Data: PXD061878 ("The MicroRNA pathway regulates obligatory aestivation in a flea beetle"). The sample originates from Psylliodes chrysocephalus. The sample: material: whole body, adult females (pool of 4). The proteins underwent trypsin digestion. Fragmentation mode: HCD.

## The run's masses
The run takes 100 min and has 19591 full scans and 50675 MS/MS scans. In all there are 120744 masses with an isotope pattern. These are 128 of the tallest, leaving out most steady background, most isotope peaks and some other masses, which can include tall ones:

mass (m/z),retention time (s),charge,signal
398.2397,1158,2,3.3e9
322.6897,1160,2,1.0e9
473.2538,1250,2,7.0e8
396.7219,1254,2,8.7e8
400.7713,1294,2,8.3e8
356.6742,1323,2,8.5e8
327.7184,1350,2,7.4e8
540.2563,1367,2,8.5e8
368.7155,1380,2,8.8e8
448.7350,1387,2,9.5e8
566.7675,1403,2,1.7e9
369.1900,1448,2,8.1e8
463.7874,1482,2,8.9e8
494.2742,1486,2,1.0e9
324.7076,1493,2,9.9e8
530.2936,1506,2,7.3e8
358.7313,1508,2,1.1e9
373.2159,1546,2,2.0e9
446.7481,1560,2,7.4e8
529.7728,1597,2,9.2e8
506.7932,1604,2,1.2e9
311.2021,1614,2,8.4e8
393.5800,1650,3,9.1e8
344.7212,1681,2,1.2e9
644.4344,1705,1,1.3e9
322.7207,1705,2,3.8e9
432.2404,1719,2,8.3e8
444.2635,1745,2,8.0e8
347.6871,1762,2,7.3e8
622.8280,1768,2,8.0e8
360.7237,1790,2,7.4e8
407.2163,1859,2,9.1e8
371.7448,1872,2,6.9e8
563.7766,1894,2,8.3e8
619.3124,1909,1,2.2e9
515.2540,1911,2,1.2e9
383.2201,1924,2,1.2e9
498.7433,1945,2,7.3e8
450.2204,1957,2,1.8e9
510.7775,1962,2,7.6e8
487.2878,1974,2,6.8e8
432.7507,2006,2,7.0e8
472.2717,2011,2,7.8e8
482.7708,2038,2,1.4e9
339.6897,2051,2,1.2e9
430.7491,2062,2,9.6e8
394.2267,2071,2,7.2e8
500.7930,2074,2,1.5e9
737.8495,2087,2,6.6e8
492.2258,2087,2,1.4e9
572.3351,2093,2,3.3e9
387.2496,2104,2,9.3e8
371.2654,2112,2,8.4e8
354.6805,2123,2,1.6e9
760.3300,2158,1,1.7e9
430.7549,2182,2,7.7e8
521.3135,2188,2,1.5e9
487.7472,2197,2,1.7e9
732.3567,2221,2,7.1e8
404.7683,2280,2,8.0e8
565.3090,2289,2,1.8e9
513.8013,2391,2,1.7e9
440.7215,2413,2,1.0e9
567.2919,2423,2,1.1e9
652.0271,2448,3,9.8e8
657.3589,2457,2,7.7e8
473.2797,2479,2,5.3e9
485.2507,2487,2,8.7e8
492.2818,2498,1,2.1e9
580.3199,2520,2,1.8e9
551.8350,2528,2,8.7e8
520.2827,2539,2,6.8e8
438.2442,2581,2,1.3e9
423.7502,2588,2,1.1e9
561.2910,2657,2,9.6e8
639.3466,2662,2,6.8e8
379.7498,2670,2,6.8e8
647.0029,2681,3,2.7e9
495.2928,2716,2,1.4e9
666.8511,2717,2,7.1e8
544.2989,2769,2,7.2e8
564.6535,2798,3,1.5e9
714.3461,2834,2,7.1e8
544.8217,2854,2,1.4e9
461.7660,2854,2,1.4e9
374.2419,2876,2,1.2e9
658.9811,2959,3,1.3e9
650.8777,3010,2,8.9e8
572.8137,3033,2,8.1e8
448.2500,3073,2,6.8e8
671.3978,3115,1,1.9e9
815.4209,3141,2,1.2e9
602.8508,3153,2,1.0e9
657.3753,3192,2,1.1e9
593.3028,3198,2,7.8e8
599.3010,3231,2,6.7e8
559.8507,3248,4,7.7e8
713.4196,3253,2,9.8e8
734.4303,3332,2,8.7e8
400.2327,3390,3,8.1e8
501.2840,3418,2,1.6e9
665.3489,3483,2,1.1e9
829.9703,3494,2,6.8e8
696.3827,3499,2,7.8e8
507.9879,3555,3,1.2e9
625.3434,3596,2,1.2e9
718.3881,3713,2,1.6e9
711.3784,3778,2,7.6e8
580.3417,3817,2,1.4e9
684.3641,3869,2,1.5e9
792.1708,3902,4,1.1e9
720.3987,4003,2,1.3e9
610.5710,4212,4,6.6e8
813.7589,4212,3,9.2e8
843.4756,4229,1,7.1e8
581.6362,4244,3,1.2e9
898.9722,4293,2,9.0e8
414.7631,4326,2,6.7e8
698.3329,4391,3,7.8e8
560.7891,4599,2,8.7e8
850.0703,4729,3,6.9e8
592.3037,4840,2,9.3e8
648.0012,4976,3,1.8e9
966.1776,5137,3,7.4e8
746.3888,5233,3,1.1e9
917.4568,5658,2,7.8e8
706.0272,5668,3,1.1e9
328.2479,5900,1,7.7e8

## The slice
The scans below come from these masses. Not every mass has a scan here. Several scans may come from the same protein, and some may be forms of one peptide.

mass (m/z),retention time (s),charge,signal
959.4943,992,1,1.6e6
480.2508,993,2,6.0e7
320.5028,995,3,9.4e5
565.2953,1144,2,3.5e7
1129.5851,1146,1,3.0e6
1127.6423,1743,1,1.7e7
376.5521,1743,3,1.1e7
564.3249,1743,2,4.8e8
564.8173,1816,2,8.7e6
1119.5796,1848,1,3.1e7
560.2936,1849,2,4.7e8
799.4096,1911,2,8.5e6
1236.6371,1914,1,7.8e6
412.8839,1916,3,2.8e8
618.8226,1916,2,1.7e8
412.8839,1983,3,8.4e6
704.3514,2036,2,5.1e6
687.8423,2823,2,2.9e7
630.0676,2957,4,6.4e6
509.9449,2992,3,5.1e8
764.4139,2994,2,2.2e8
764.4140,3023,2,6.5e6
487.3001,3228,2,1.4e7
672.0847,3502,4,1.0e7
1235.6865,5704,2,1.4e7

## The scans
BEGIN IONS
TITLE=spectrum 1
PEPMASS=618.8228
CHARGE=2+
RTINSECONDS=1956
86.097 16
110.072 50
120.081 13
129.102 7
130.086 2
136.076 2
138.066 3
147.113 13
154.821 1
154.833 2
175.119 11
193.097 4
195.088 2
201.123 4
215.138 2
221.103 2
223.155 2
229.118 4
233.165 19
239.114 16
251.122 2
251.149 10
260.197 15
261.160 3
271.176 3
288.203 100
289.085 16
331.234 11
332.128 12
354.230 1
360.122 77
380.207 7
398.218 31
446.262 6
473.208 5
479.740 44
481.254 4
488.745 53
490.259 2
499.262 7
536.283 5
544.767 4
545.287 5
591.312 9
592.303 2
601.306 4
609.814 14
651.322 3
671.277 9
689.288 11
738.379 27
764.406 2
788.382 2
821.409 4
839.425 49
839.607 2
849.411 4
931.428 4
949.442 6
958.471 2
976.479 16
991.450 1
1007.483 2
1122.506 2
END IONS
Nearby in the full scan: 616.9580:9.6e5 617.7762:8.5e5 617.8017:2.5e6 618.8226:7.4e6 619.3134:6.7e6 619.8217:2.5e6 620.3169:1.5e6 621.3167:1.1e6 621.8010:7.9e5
Hits:
  FLHTFTSDLR | 99%
Protein: Uncharacterized protein (PSYICH_LOCUS665, A0A9P0CKB1)
What each peak is: 175.119 -> y1, 288.203 -> y2, 490.259 -> y4, 591.312 -> y5, 738.379 -> y6, 839.425 -> y7, 976.479 -> y8, 488.745 -> y8++, 545.287 -> y9++, 261.160 -> b2, 398.218 -> b3, 499.262 -> b4, 949.442 -> b8, 271.176 -> y2-NH3, 821.409 -> y7-H2O, 958.471 -> y8-H2O, 479.740 -> y8-H2O++, 536.283 -> y9-H2O++, 380.207 -> b3-H2O, 481.254 -> b4-H2O, 931.428 -> b8-H2O, 233.165 -> a2, 609.814 -> precursor-H2O++, 201.123 -> internal DL-CO, 221.103 -> internal HT-H2O, 223.155 -> internal LH-CO, 229.118 -> internal DL, 239.114 -> internal HT, 251.149 -> internal LH, 86.097 -> imm(L/I), 110.072 -> imm(H), 120.081 -> imm(F)

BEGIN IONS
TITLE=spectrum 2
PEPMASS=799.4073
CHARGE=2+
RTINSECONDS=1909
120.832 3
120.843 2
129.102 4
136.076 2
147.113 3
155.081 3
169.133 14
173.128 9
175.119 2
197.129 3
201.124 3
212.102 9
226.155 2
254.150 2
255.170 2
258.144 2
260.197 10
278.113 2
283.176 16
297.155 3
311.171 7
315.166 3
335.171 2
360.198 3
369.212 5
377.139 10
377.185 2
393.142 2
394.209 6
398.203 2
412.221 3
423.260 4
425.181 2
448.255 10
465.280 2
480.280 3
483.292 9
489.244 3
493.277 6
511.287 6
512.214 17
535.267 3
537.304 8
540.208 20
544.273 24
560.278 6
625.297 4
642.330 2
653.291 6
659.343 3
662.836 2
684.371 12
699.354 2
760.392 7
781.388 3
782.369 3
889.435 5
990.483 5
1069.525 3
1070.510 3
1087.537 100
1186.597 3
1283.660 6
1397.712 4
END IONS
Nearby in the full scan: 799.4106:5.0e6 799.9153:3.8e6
Hits:
  SLGGPVPTETVAENAR | 90%
Protein: Uncharacterized protein (PSYICH_LOCUS665, A0A9P0CKB1)
What each peak is: 175.119 -> y1, 360.198 -> y3, 489.244 -> y4, 560.278 -> y5, 659.343 -> y6, 760.392 -> y7, 889.435 -> y8, 990.483 -> y9, 1087.537 -> y10, 544.273 -> y10++, 1186.597 -> y11, 1283.660 -> y12, 642.330 -> y12++, 1397.712 -> y14, 699.354 -> y14++, 201.124 -> b2, 258.144 -> b3, 315.166 -> b4, 412.221 -> b5, 511.287 -> b6, 1069.525 -> y10-H2O, 1070.510 -> y10-NH3, 535.267 -> y10-H2O++, 297.155 -> b4-H2O, 394.209 -> b5-H2O, 493.277 -> b6-H2O, 173.128 -> a2, 483.292 -> a6, 155.081 -> internal GP, 169.133 -> internal PV-CO, 197.129 -> internal PV, 212.102 -> internal GGP, 254.150 -> internal GPV, 311.171 -> internal GGPV

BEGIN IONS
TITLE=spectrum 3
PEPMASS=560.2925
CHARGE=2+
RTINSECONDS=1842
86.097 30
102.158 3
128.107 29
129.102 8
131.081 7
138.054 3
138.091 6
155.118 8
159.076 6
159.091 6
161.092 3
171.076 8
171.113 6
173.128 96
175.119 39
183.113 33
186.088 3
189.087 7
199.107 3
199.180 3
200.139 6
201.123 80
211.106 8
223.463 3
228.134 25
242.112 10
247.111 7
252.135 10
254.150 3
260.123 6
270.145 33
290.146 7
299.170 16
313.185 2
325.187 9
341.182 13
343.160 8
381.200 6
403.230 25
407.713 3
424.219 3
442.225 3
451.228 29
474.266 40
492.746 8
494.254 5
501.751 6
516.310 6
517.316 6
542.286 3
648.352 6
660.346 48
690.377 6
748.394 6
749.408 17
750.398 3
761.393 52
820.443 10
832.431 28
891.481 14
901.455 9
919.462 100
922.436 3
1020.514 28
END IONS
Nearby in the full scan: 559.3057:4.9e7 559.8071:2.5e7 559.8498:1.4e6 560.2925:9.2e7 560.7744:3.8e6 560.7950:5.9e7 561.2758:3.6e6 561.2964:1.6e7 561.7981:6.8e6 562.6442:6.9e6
Hits:
  VTSATWALDR | 99%
Protein: Uncharacterized protein (PSYICH_LOCUS665, A0A9P0CKB1)
What each peak is: 175.119 -> y1, 290.146 -> y2, 403.230 -> y3, 474.266 -> y4, 660.346 -> y5, 761.393 -> y6, 381.200 -> y6++, 832.431 -> y7, 919.462 -> y8, 1020.514 -> y9, 201.123 -> b2, 407.713 -> y7-H2O++, 901.455 -> y8-H2O, 451.228 -> y8-H2O++, 501.751 -> y9-H2O++, 183.113 -> b2-H2O, 270.145 -> b3-H2O, 341.182 -> b4-H2O, 442.225 -> b5-H2O, 173.128 -> a2, 131.081 -> internal SA-CO, 159.076 -> internal SA, 161.092 -> internal TS-CO, 171.076 -> internal TS-H2O, 189.087 -> internal TS, 242.112 -> internal TSA-H2O, 260.123 -> internal TSA, 86.097 -> imm(L/I), 159.091 -> imm(W)

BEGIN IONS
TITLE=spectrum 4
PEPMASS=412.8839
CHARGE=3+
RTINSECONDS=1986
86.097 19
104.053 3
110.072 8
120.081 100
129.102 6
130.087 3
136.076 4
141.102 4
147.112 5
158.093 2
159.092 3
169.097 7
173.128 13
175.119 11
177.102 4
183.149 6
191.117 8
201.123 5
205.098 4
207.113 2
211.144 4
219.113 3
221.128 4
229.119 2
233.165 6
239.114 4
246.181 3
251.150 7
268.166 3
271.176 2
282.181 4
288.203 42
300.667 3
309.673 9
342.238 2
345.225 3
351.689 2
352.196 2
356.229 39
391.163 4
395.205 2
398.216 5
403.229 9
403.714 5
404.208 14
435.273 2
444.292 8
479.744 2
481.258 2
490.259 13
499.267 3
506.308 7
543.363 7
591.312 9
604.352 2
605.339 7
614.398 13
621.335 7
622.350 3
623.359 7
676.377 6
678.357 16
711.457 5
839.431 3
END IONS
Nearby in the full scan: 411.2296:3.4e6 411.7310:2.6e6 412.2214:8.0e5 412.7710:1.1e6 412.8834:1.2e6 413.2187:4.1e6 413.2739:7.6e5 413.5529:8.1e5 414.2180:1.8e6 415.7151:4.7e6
The same neutral mass as scan 1, at another charge and at about the same time. The peaks in common include scan 1's b3, b4, y1, y2, y4, y5 and y7.
Hits:
  FLHTFTSDLR | 99%
Protein: Uncharacterized protein (PSYICH_LOCUS665, A0A9P0CKB1)
What each peak is: 175.119 -> y1, 288.203 -> y2, 403.229 -> y3, 490.259 -> y4, 591.312 -> y5, 839.431 -> y7, 398.216 -> b3, 499.267 -> b4, 158.093 -> y1-NH3, 271.176 -> y2-NH3, 479.744 -> y8-H2O++, 481.258 -> b4-H2O, 233.165 -> a2, 201.123 -> internal DL-CO, 229.119 -> internal DL, 239.114 -> internal HT, 251.150 -> internal LH, 352.196 -> internal LHT, 86.097 -> imm(L/I), 110.072 -> imm(H), 120.081 -> imm(F)

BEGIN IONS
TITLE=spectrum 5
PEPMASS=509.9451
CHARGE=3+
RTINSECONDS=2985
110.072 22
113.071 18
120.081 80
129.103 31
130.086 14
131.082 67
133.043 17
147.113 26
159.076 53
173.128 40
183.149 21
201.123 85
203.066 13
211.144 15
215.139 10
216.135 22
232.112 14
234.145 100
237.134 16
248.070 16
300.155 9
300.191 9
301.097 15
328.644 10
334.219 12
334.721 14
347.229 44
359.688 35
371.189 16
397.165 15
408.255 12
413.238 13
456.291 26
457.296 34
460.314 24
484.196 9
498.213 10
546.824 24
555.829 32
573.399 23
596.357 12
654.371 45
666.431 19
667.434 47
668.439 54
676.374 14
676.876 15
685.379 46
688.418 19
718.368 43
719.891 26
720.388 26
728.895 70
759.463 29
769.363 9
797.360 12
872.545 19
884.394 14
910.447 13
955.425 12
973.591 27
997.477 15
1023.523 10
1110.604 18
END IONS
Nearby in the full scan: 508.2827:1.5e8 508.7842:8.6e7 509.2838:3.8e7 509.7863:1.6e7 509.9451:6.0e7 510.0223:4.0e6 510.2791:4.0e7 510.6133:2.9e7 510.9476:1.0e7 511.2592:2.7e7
Hits:
  ASC[Carbamidomethyl]VHTLADLLISK | 99%
Protein: Uncharacterized protein (PSYICH_LOCUS665, A0A9P0CKB1)
What each peak is: 147.113 -> y1, 234.145 -> y2, 347.229 -> y3, 460.314 -> y4, 573.399 -> y5, 688.418 -> y6, 759.463 -> y7, 872.545 -> y8, 973.591 -> y9, 555.829 -> y10++, 685.379 -> y12++, 728.895 -> y13++, 159.076 -> b2, 328.644 -> b6++, 769.363 -> b7, 955.425 -> b9, 129.103 -> y1-H2O, 130.086 -> y1-NH3, 216.135 -> y2-H2O, 546.824 -> y10-H2O++, 596.357 -> y11-H2O++, 676.374 -> y12-H2O++, 719.891 -> y13-H2O++, 720.388 -> y13-NH3++, 301.097 -> b3-H2O, 131.082 -> a2, 173.128 -> internal IS-CO, 201.123 -> internal IS, 215.139 -> internal TL, 237.134 -> internal VH, 248.070 -> internal SC[Carbamidomethyl], 300.155 -> internal LAD, 397.165 -> internal C[Carbamidomethyl]VH, 413.238 -> internal LADL, 484.196 -> internal SC[Carbamidomethyl]VH, 498.213 -> internal C[Carbamidomethyl]VHT, 110.072 -> imm(H), 133.043 -> imm(C(cam)), 676.876 -> y12-H2O++ 13C

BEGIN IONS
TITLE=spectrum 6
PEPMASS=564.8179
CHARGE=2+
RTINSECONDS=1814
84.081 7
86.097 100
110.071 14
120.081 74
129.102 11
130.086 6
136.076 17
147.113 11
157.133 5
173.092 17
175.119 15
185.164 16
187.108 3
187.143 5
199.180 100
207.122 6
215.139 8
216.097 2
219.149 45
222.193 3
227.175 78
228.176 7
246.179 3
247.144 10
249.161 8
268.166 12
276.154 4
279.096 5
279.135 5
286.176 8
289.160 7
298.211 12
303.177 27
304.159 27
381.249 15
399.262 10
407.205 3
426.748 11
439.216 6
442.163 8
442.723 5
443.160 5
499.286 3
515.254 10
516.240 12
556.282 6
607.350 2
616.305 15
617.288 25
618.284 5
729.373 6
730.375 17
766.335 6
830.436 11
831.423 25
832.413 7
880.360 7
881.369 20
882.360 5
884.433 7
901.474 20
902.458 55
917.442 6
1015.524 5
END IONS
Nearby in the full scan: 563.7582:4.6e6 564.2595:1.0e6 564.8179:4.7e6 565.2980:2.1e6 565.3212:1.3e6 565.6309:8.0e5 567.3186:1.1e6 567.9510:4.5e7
Hits:
  ILATITPDQ[Deamidated]R | 95%
Protein: Uncharacterized protein (PSYICH_LOCUS665, A0A9P0CKB1)
What each peak is: 175.119 -> y1, 304.159 -> y2, 516.240 -> y4, 617.288 -> y5, 730.375 -> y6, 831.423 -> y7, 902.458 -> y8, 1015.524 -> y9, 227.175 -> b2, 298.211 -> b3, 399.262 -> b4, 407.205 -> y7-H2O++, 884.433 -> y8-H2O, 442.723 -> y8-H2O++, 381.249 -> b4-H2O, 199.180 -> a2, 173.092 -> internal AT, 187.143 -> internal TI-CO, 215.139 -> internal TI, 268.166 -> internal LAT-H2O, 286.176 -> internal LAT, 86.097 -> imm(L/I), 228.176 -> b2 13C

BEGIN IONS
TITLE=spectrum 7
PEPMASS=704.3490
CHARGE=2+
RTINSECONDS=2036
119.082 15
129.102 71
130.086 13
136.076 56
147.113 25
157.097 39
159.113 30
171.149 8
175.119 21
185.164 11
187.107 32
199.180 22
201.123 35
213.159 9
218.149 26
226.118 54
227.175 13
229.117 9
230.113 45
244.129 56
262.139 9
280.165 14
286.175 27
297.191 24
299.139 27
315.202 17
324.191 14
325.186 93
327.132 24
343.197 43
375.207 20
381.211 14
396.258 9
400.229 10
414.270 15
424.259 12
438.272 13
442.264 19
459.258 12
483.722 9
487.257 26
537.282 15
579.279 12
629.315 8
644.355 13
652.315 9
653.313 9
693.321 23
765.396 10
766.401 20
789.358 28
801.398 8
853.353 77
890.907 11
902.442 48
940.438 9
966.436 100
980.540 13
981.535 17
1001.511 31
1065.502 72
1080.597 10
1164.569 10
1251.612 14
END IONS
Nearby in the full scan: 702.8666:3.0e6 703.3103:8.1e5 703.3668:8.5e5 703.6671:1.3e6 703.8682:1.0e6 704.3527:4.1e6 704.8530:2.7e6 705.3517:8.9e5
Hits:
  GVSVVIC[Carbamidomethyl]NGM[Oxidation]LDK | 99%
Protein: Uncharacterized protein (PSYICH_LOCUS665, A0A9P0CKB1)
What each peak is: 147.113 -> y1, 262.139 -> y2, 579.279 -> y5, 693.321 -> y6, 853.353 -> y7, 966.436 -> y8, 483.722 -> y8++, 1065.502 -> y9, 1164.569 -> y10, 1251.612 -> y11, 157.097 -> b2, 244.129 -> b3, 343.197 -> b4, 442.264 -> b5, 130.086 -> y1-NH3, 789.358 -> y7-CH4SO, 902.442 -> y8-CH4SO, 1001.511 -> y9-CH4SO, 226.118 -> b3-H2O, 325.186 -> b4-H2O, 424.259 -> b5-H2O, 129.102 -> a2, 315.202 -> a4, 414.270 -> a5, 159.113 -> internal VS-CO, 185.164 -> internal VI-CO, 187.107 -> internal VS, 201.123 -> internal LD-CO, 213.159 -> internal VI, 229.117 -> internal LD, 286.175 -> internal VSV

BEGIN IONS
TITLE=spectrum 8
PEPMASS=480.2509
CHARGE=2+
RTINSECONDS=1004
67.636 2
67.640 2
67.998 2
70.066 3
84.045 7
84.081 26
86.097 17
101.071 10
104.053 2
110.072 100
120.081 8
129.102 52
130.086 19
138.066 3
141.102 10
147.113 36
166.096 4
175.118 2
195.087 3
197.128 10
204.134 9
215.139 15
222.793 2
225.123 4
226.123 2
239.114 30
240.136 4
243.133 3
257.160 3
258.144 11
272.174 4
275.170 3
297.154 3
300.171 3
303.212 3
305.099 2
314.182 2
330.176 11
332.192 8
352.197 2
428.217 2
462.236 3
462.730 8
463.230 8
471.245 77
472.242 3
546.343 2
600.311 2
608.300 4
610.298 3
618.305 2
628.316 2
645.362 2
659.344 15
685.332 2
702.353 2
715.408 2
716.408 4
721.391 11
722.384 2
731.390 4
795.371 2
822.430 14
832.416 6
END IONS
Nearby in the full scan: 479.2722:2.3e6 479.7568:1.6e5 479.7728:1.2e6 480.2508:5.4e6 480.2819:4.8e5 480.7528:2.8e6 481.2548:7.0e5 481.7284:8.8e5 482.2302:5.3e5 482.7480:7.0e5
Hits:
  HTIEFGQK | 99%
Protein: Uncharacterized protein (PSYICH_LOCUS665, A0A9P0CKB1)
What each peak is: 147.113 -> y1, 275.170 -> y2, 332.192 -> y3, 240.136 -> y4++, 608.300 -> y5, 721.391 -> y6, 822.430 -> y7, 239.114 -> b2, 352.197 -> b3, 628.316 -> b5, 685.332 -> b6, 129.102 -> y1-H2O, 130.086 -> y1-NH3, 257.160 -> y2-H2O, 258.144 -> y2-NH3, 314.182 -> y3-H2O, 462.236 -> y4-NH3, 463.230 -> b4-H2O, 610.298 -> b5-H2O, 795.371 -> b7-H2O, 600.311 -> a5, 471.245 -> precursor-H2O++, 197.128 -> internal TI-H2O, 215.139 -> internal TI, 225.123 -> internal IE-H2O, 243.133 -> internal IE, 84.045 -> imm(E-H2O), 84.081 -> imm(K-NH3), 86.097 -> imm(L/I), 101.071 -> imm(Q), 110.072 -> imm(H), 120.081 -> imm(F)

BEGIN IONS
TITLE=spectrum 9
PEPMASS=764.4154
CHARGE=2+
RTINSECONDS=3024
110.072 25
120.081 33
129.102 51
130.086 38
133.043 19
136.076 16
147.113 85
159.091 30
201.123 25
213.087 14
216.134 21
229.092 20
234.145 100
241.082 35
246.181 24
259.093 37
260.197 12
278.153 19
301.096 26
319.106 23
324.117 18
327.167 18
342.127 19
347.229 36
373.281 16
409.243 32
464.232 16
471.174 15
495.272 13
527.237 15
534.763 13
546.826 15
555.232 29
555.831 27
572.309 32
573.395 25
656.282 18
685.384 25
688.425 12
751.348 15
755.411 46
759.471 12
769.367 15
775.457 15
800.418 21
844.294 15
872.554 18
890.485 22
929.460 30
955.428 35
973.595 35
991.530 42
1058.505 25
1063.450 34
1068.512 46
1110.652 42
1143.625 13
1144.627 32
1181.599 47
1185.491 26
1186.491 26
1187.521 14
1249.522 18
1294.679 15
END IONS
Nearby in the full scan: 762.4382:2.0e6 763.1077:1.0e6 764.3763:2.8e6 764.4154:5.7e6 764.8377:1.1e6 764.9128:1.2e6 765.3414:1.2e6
The same neutral mass as scan 5, in a different charge state. The peaks in common include scan 5's y3, y5, y6, y7, y8, y9, y10++ and y12++.
Hits:
  ASC[Carbamidomethyl]VHTLADLLISK | 99%
Protein: Uncharacterized protein (PSYICH_LOCUS665, A0A9P0CKB1)
What each peak is: 147.113 -> y1, 234.145 -> y2, 347.229 -> y3, 573.395 -> y5, 688.425 -> y6, 759.471 -> y7, 872.554 -> y8, 973.595 -> y9, 1110.652 -> y10, 555.831 -> y10++, 685.384 -> y12++, 319.106 -> b3, 555.232 -> b5, 656.282 -> b6, 769.367 -> b7, 955.428 -> b9, 1068.512 -> b10, 534.763 -> b10++, 1181.599 -> b11, 1294.679 -> b12, 129.102 -> y1-H2O, 130.086 -> y1-NH3, 216.134 -> y2-H2O, 546.826 -> y10-H2O++, 301.096 -> b3-H2O, 751.348 -> b7-H2O, 527.237 -> a5, 755.411 -> precursor-H2O++, 201.123 -> internal IS, 110.072 -> imm(H), 133.043 -> imm(C(cam))

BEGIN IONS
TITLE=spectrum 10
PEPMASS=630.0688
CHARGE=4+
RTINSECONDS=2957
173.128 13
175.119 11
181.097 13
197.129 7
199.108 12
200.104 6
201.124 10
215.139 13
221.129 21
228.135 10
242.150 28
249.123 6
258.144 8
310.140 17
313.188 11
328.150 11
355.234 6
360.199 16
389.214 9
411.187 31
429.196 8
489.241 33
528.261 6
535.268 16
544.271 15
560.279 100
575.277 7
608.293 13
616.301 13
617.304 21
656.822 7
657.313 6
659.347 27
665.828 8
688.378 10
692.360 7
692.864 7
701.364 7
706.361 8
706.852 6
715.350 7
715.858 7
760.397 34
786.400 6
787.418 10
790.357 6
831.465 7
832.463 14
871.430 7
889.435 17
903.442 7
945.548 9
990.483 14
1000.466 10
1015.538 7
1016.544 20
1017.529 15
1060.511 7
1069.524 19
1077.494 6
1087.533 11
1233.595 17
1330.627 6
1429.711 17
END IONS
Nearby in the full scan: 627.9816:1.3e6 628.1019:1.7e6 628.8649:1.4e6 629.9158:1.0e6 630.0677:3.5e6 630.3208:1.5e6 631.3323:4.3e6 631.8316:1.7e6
Hits:
  VGTFFTEHSLGGPVPTETVAENAR via the M+1 peak | 99%
Protein: Uncharacterized protein (PSYICH_LOCUS665, A0A9P0CKB1)
What each peak is: 175.119 -> y1, 360.199 -> y3, 489.241 -> y4, 560.279 -> y5, 659.347 -> y6, 760.397 -> y7, 889.435 -> y8, 990.483 -> y9, 1087.533 -> y10, 544.271 -> y10++, 258.144 -> b3, 1233.595 -> b12, 617.304 -> b12++, 1330.627 -> b13, 665.828 -> b13++, 1429.711 -> b14, 715.350 -> b14++, 871.430 -> y8-H2O, 1069.524 -> y10-H2O, 535.268 -> y10-H2O++, 608.293 -> b12-H2O++, 656.822 -> b13-H2O++, 706.361 -> b14-H2O++, 173.128 -> internal SL-CO, 181.097 -> internal PT-H2O, 197.129 -> internal PV, 199.108 -> internal PT, 201.124 -> internal SL, 221.129 -> internal TF-CO, 228.135 -> internal LGG, 249.123 -> internal TF, 310.140 -> internal PTE-H2O, 328.150 -> internal PTE, 429.196 -> internal PTET, 715.858 -> b14++ 13C

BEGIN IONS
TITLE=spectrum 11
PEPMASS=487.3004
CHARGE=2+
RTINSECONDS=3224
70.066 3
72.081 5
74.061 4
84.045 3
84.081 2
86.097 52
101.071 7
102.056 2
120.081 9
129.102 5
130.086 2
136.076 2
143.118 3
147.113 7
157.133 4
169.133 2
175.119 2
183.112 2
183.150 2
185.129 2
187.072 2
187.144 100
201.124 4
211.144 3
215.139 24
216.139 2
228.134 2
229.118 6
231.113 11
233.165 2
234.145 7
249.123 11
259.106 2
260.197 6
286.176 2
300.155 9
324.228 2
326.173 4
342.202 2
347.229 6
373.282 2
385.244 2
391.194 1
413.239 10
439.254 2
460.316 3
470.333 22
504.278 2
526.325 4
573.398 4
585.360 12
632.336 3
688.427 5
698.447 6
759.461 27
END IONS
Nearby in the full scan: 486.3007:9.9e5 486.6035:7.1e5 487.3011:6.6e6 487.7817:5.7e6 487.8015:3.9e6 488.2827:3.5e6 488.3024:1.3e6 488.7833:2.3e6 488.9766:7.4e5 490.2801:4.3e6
Relative to scan 5, the neutral mass is about 554.23 Da lighter. Shared peaks include scan 5's y1, y2, y3, y4, y5, y6 and y7. Shifted by that mass: scan 5's b7 to 215.139 (b2 here).
Hits:
  TLADLLISK | 99%
Protein: Uncharacterized protein (PSYICH_LOCUS665, A0A9P0CKB1)
What each peak is: 147.113 -> y1, 234.145 -> y2, 347.229 -> y3, 460.316 -> y4, 573.398 -> y5, 688.427 -> y6, 759.461 -> y7, 215.139 -> b2, 286.176 -> b3, 129.102 -> y1-H2O, 130.086 -> y1-NH3, 74.061 -> a1, 187.144 -> a2, 157.133 -> internal LA-CO, 183.112 -> internal IS-H2O, 185.129 -> internal LA, 187.072 -> internal AD, 201.124 -> internal IS, 229.118 -> internal DL, 300.155 -> internal LAD, 342.202 -> internal DLL, 413.239 -> internal LADL, 84.081 -> imm(K-NH3), 86.097 -> imm(L/I)

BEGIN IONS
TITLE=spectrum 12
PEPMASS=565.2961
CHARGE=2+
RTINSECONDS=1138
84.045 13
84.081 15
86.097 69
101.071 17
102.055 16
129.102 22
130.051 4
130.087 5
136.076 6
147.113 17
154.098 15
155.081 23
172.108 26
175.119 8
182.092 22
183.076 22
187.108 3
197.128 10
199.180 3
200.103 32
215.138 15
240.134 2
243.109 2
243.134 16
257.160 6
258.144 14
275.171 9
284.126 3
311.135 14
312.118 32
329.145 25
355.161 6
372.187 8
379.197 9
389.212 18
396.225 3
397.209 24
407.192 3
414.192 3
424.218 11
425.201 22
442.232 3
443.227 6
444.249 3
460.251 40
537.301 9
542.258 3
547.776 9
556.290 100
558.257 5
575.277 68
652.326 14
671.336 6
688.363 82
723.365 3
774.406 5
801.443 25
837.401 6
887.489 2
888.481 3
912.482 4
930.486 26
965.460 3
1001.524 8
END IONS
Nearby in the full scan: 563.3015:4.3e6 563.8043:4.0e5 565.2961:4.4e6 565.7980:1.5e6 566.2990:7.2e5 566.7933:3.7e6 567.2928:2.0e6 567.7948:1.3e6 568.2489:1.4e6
Hits:
  QAEILDANQK | 99%
Protein: Uncharacterized protein (PSYICH_LOCUS665, A0A9P0CKB1)
What each peak is: 147.113 -> y1, 275.171 -> y2, 389.212 -> y3, 460.251 -> y4, 575.277 -> y5, 688.363 -> y6, 801.443 -> y7, 930.486 -> y8, 1001.524 -> y9, 200.103 -> b2, 329.145 -> b3, 442.232 -> b4, 129.102 -> y1-H2O, 130.087 -> y1-NH3, 257.160 -> y2-H2O, 258.144 -> y2-NH3, 372.187 -> y3-NH3, 443.227 -> y4-NH3, 558.257 -> y5-NH3, 671.336 -> y6-NH3, 912.482 -> y8-H2O, 182.092 -> b2-H2O, 183.076 -> b2-NH3, 311.135 -> b3-H2O, 312.118 -> b3-NH3, 424.218 -> b4-H2O, 425.201 -> b4-NH3, 537.301 -> b5-H2O, 652.326 -> b6-H2O, 723.365 -> b7-H2O, 837.401 -> b8-H2O, 965.460 -> b9-H2O, 101.071 -> a1, 172.108 -> a2, 556.290 -> precursor-H2O++, 215.138 -> internal EI-CO, 243.109 -> internal NQ, 243.134 -> internal EI, 84.045 -> imm(E-H2O), 84.081 -> imm(K-NH3), 86.097 -> imm(L/I), 102.055 -> imm(E)

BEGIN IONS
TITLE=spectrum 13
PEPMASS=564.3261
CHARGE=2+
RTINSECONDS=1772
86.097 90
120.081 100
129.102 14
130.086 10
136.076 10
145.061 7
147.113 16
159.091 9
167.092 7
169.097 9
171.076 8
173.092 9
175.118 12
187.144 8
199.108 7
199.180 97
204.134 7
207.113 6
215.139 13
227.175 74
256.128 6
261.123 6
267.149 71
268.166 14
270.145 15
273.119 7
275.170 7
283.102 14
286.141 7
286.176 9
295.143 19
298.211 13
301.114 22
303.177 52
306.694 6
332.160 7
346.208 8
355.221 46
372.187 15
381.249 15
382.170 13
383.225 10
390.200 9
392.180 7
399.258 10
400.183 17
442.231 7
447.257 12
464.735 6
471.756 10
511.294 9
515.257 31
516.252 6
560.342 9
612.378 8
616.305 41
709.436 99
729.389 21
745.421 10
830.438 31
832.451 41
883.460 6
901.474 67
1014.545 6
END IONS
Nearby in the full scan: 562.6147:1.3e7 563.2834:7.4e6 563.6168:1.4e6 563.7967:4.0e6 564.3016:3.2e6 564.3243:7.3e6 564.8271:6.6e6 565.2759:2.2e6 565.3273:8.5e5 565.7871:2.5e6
Relative to scan 6, the neutral mass is about 0.98 Da lighter. The peaks in common include that scan's b2, b3, b4 and y1. Shifted by that mass: that scan's y2 to 303.177, y4 to 515.257, y5 to 616.305, y6 to 729.389, y7 to 830.438.
Hits:
  ILATITPDQR | 99%
Protein: Uncharacterized protein (PSYICH_LOCUS665, A0A9P0CKB1)
What each peak is: 175.118 -> y1, 303.177 -> y2, 515.257 -> y4, 616.305 -> y5, 729.389 -> y6, 830.438 -> y7, 901.474 -> y8, 227.175 -> b2, 298.211 -> b3, 399.258 -> b4, 883.460 -> y8-H2O, 442.231 -> y8-H2O++, 381.249 -> b4-H2O, 199.180 -> a2, 173.092 -> internal AT, 187.144 -> internal TI-CO, 199.108 -> internal TP, 215.139 -> internal TI, 268.166 -> internal LAT-H2O, 286.176 -> internal LAT, 86.097 -> imm(L/I)

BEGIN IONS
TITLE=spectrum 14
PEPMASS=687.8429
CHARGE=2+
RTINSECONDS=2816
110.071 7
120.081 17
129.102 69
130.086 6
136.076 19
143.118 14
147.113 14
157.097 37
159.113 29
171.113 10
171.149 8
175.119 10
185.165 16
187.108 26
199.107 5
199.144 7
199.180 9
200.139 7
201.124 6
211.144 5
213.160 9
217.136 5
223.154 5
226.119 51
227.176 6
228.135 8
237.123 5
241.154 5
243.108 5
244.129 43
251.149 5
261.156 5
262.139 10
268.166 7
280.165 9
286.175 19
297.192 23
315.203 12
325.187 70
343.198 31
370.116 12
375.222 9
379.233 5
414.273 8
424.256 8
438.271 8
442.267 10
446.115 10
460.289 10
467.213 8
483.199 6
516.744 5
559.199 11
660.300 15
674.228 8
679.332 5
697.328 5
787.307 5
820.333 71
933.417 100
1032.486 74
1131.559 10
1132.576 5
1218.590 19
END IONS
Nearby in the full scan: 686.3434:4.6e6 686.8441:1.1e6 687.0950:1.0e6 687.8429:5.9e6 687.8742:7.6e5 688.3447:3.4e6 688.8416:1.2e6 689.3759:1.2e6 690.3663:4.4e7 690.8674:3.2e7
Against scan 7, this peptide measures about 33.01 Da lighter. The peaks in common include that scan's b2, b3, b4, b5, y1 and y2. Shifted by that mass, divided by the ion's charge: scan 7's y6 to 660.300, y7 to 820.333, y8 to 933.417, y8++ to 467.213, y9 to 1032.486.
Hits:
  GVSVVIC[Carbamidomethyl]N[Ammonia-loss]GMLDK | 70%
Protein: Uncharacterized protein (PSYICH_LOCUS665, A0A9P0CKB1), if the peptide is right
What each peak is: 147.113 -> y1, 262.139 -> y2, 375.222 -> y3, 660.300 -> y6, 820.333 -> y7, 933.417 -> y8, 467.213 -> y8++, 1032.486 -> y9, 516.744 -> y9++, 1131.559 -> y10, 1218.590 -> y11, 157.097 -> b2, 244.129 -> b3, 343.198 -> b4, 442.267 -> b5, 130.086 -> y1-NH3, 226.119 -> b3-H2O, 325.187 -> b4-H2O, 424.256 -> b5-H2O, 129.102 -> a2, 315.203 -> a4, 414.273 -> a5, 679.332 -> precursor-NH3++, 159.113 -> internal VS-CO, 171.149 -> internal VV-CO, 185.165 -> internal VI-CO, 187.108 -> internal VS, 199.144 -> internal VV, 213.160 -> internal VI, 268.166 -> internal VSV-H2O, 286.175 -> internal VSV, 446.115 -> internal C[Carbamidomethyl]N[Ammonia-loss]GM

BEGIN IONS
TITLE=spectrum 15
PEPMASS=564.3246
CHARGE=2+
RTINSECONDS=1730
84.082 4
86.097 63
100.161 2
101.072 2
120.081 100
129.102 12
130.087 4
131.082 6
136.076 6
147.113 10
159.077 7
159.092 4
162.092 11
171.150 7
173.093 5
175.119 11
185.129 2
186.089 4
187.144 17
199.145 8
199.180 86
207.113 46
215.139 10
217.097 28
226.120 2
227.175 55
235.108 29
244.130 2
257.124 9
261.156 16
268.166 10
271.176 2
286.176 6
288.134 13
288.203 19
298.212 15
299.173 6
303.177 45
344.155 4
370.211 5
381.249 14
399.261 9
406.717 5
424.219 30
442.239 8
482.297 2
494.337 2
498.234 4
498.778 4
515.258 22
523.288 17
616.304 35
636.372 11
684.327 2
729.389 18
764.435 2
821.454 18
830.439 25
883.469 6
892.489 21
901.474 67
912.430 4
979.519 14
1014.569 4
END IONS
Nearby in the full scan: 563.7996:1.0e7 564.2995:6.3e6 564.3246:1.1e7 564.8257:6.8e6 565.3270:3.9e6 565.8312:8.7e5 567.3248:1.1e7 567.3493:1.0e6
Same precursor as scan 13. Recurring here: scan 13's b4, y1, y2, y4, y5, y6, y7 and y8.
Hits:
  ILATITPDQR | 99%
Protein: Uncharacterized protein (PSYICH_LOCUS665, A0A9P0CKB1)
What each peak is: 175.119 -> y1, 303.177 -> y2, 515.258 -> y4, 616.304 -> y5, 729.389 -> y6, 830.439 -> y7, 901.474 -> y8, 1014.569 -> y9, 227.175 -> b2, 298.212 -> b3, 399.261 -> b4, 498.234 -> y4-NH3, 406.717 -> y7-H2O++, 883.469 -> y8-H2O, 442.239 -> y8-H2O++, 498.778 -> y9-H2O++, 381.249 -> b4-H2O, 494.337 -> b5-H2O, 199.180 -> a2, 173.093 -> internal AT, 185.129 -> internal LA, 187.144 -> internal TI-CO, 215.139 -> internal TI, 268.166 -> internal LAT-H2O, 286.176 -> internal LAT, 86.097 -> imm(L/I), 101.072 -> imm(Q)
Likely also present: FSAGQIVYNK (2+), giving 147.113 -> y1, 235.108 -> b2, 261.156 -> y2, 424.219 -> y3, 523.288 -> y4, 636.372 -> y5, 764.435 -> y6, 821.454 -> y7, 892.489 -> y8, 979.519 -> y9

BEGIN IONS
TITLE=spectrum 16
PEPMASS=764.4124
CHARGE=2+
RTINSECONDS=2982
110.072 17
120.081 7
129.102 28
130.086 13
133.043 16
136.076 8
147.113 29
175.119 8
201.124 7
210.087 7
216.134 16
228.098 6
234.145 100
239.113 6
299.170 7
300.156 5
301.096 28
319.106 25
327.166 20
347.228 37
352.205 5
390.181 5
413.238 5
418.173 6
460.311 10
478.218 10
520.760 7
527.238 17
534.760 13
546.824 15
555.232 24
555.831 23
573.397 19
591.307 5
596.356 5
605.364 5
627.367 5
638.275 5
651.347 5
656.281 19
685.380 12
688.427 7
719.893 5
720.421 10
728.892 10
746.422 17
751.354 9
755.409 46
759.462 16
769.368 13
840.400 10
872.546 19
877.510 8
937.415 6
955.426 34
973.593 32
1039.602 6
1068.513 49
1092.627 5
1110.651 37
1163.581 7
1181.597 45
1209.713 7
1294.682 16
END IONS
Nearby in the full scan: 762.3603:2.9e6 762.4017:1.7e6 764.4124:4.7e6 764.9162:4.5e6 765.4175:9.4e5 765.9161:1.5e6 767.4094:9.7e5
Same neutral mass as scan 5, at another charge and at about the same time. The peaks in common include scan 5's y5, y6, y7, y8, y9, y10++, y12++ and y13++.
Hits:
  ASC[Carbamidomethyl]VHTLADLLISK | 99%
Protein: Uncharacterized protein (PSYICH_LOCUS665, A0A9P0CKB1)
What each peak is: 147.113 -> y1, 234.145 -> y2, 347.228 -> y3, 460.311 -> y4, 573.397 -> y5, 688.427 -> y6, 759.462 -> y7, 872.546 -> y8, 973.593 -> y9, 1110.651 -> y10, 555.831 -> y10++, 1209.713 -> y11, 605.364 -> y11++, 685.380 -> y12++, 728.892 -> y13++, 319.106 -> b3, 418.173 -> b4, 555.232 -> b5, 656.281 -> b6, 769.368 -> b7, 840.400 -> b8, 955.426 -> b9, 478.218 -> b9++, 1068.513 -> b10, 534.760 -> b10++, 1181.597 -> b11, 591.307 -> b11++, 1294.682 -> b12, 129.102 -> y1-H2O, 130.086 -> y1-NH3, 216.134 -> y2-H2O, 1092.627 -> y10-H2O, 546.824 -> y10-H2O++, 596.356 -> y11-H2O++, 719.893 -> y13-H2O++, 301.096 -> b3-H2O, 638.275 -> b6-H2O, 751.354 -> b7-H2O, 937.415 -> b9-H2O, 1163.581 -> b11-H2O, 390.181 -> a4, 527.238 -> a5, 755.409 -> precursor-H2O++, 201.124 -> internal IS, 239.113 -> internal HT, 300.156 -> internal LAD, 413.238 -> internal LADL, 110.072 -> imm(H), 133.043 -> imm(C(cam))

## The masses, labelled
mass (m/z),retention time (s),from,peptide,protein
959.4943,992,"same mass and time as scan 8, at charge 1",HTIEFGQK,Uncharacterized protein (A0A9P0CKB1)
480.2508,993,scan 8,HTIEFGQK,Uncharacterized protein (A0A9P0CKB1)
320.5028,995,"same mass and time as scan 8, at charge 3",HTIEFGQK,Uncharacterized protein (A0A9P0CKB1)
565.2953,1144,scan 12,QAEILDANQK,Uncharacterized protein (A0A9P0CKB1)
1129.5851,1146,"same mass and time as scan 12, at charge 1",QAEILDANQK,Uncharacterized protein (A0A9P0CKB1)
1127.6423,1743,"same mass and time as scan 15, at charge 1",ILATITPDQR,Uncharacterized protein (A0A9P0CKB1)
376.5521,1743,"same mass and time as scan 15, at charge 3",ILATITPDQR,Uncharacterized protein (A0A9P0CKB1)
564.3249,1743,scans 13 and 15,ILATITPDQR,Uncharacterized protein (A0A9P0CKB1)
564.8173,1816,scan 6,ILATITPDQ[Deamidated]R,Uncharacterized protein (A0A9P0CKB1)
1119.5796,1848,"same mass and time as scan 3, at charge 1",VTSATWALDR,Uncharacterized protein (A0A9P0CKB1)
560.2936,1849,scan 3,VTSATWALDR,Uncharacterized protein (A0A9P0CKB1)
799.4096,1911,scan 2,SLGGPVPTETVAENAR,Uncharacterized protein (A0A9P0CKB1)
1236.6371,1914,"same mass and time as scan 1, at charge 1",FLHTFTSDLR,Uncharacterized protein (A0A9P0CKB1)
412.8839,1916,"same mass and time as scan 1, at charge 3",FLHTFTSDLR,Uncharacterized protein (A0A9P0CKB1)
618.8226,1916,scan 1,FLHTFTSDLR,Uncharacterized protein (A0A9P0CKB1)
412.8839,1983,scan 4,FLHTFTSDLR,Uncharacterized protein (A0A9P0CKB1)
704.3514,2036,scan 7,GVSVVIC[Carbamidomethyl]NGM[Oxidation]LDK,Uncharacterized protein (A0A9P0CKB1)
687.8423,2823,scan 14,GVSVVIC[Carbamidomethyl]N[Ammonia-loss]GMLDK (uncertain),"Uncharacterized protein (A0A9P0CKB1), if the peptide is right"
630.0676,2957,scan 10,VGTFFTEHSLGGPVPTETVAENAR via the M+1 peak,Uncharacterized protein (A0A9P0CKB1)
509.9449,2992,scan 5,ASC[Carbamidomethyl]VHTLADLLISK,Uncharacterized protein (A0A9P0CKB1)
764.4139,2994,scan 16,ASC[Carbamidomethyl]VHTLADLLISK,Uncharacterized protein (A0A9P0CKB1)
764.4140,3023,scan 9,ASC[Carbamidomethyl]VHTLADLLISK,Uncharacterized protein (A0A9P0CKB1)
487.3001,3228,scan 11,TLADLLISK,Uncharacterized protein (A0A9P0CKB1)
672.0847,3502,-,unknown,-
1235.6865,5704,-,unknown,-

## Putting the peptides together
- Scans 1, 2, 3, 4, 5, 6, 7, 8, 9, 10, 11, 12, 13, 15 and 16: 10 peptides of Uncharacterized protein (PSYICH_LOCUS665, A0A9P0CKB1). These scans cover residues 278-295, 307-329, 340-363 and 368-401 of its 661 residues. Scan 14 may belong here too.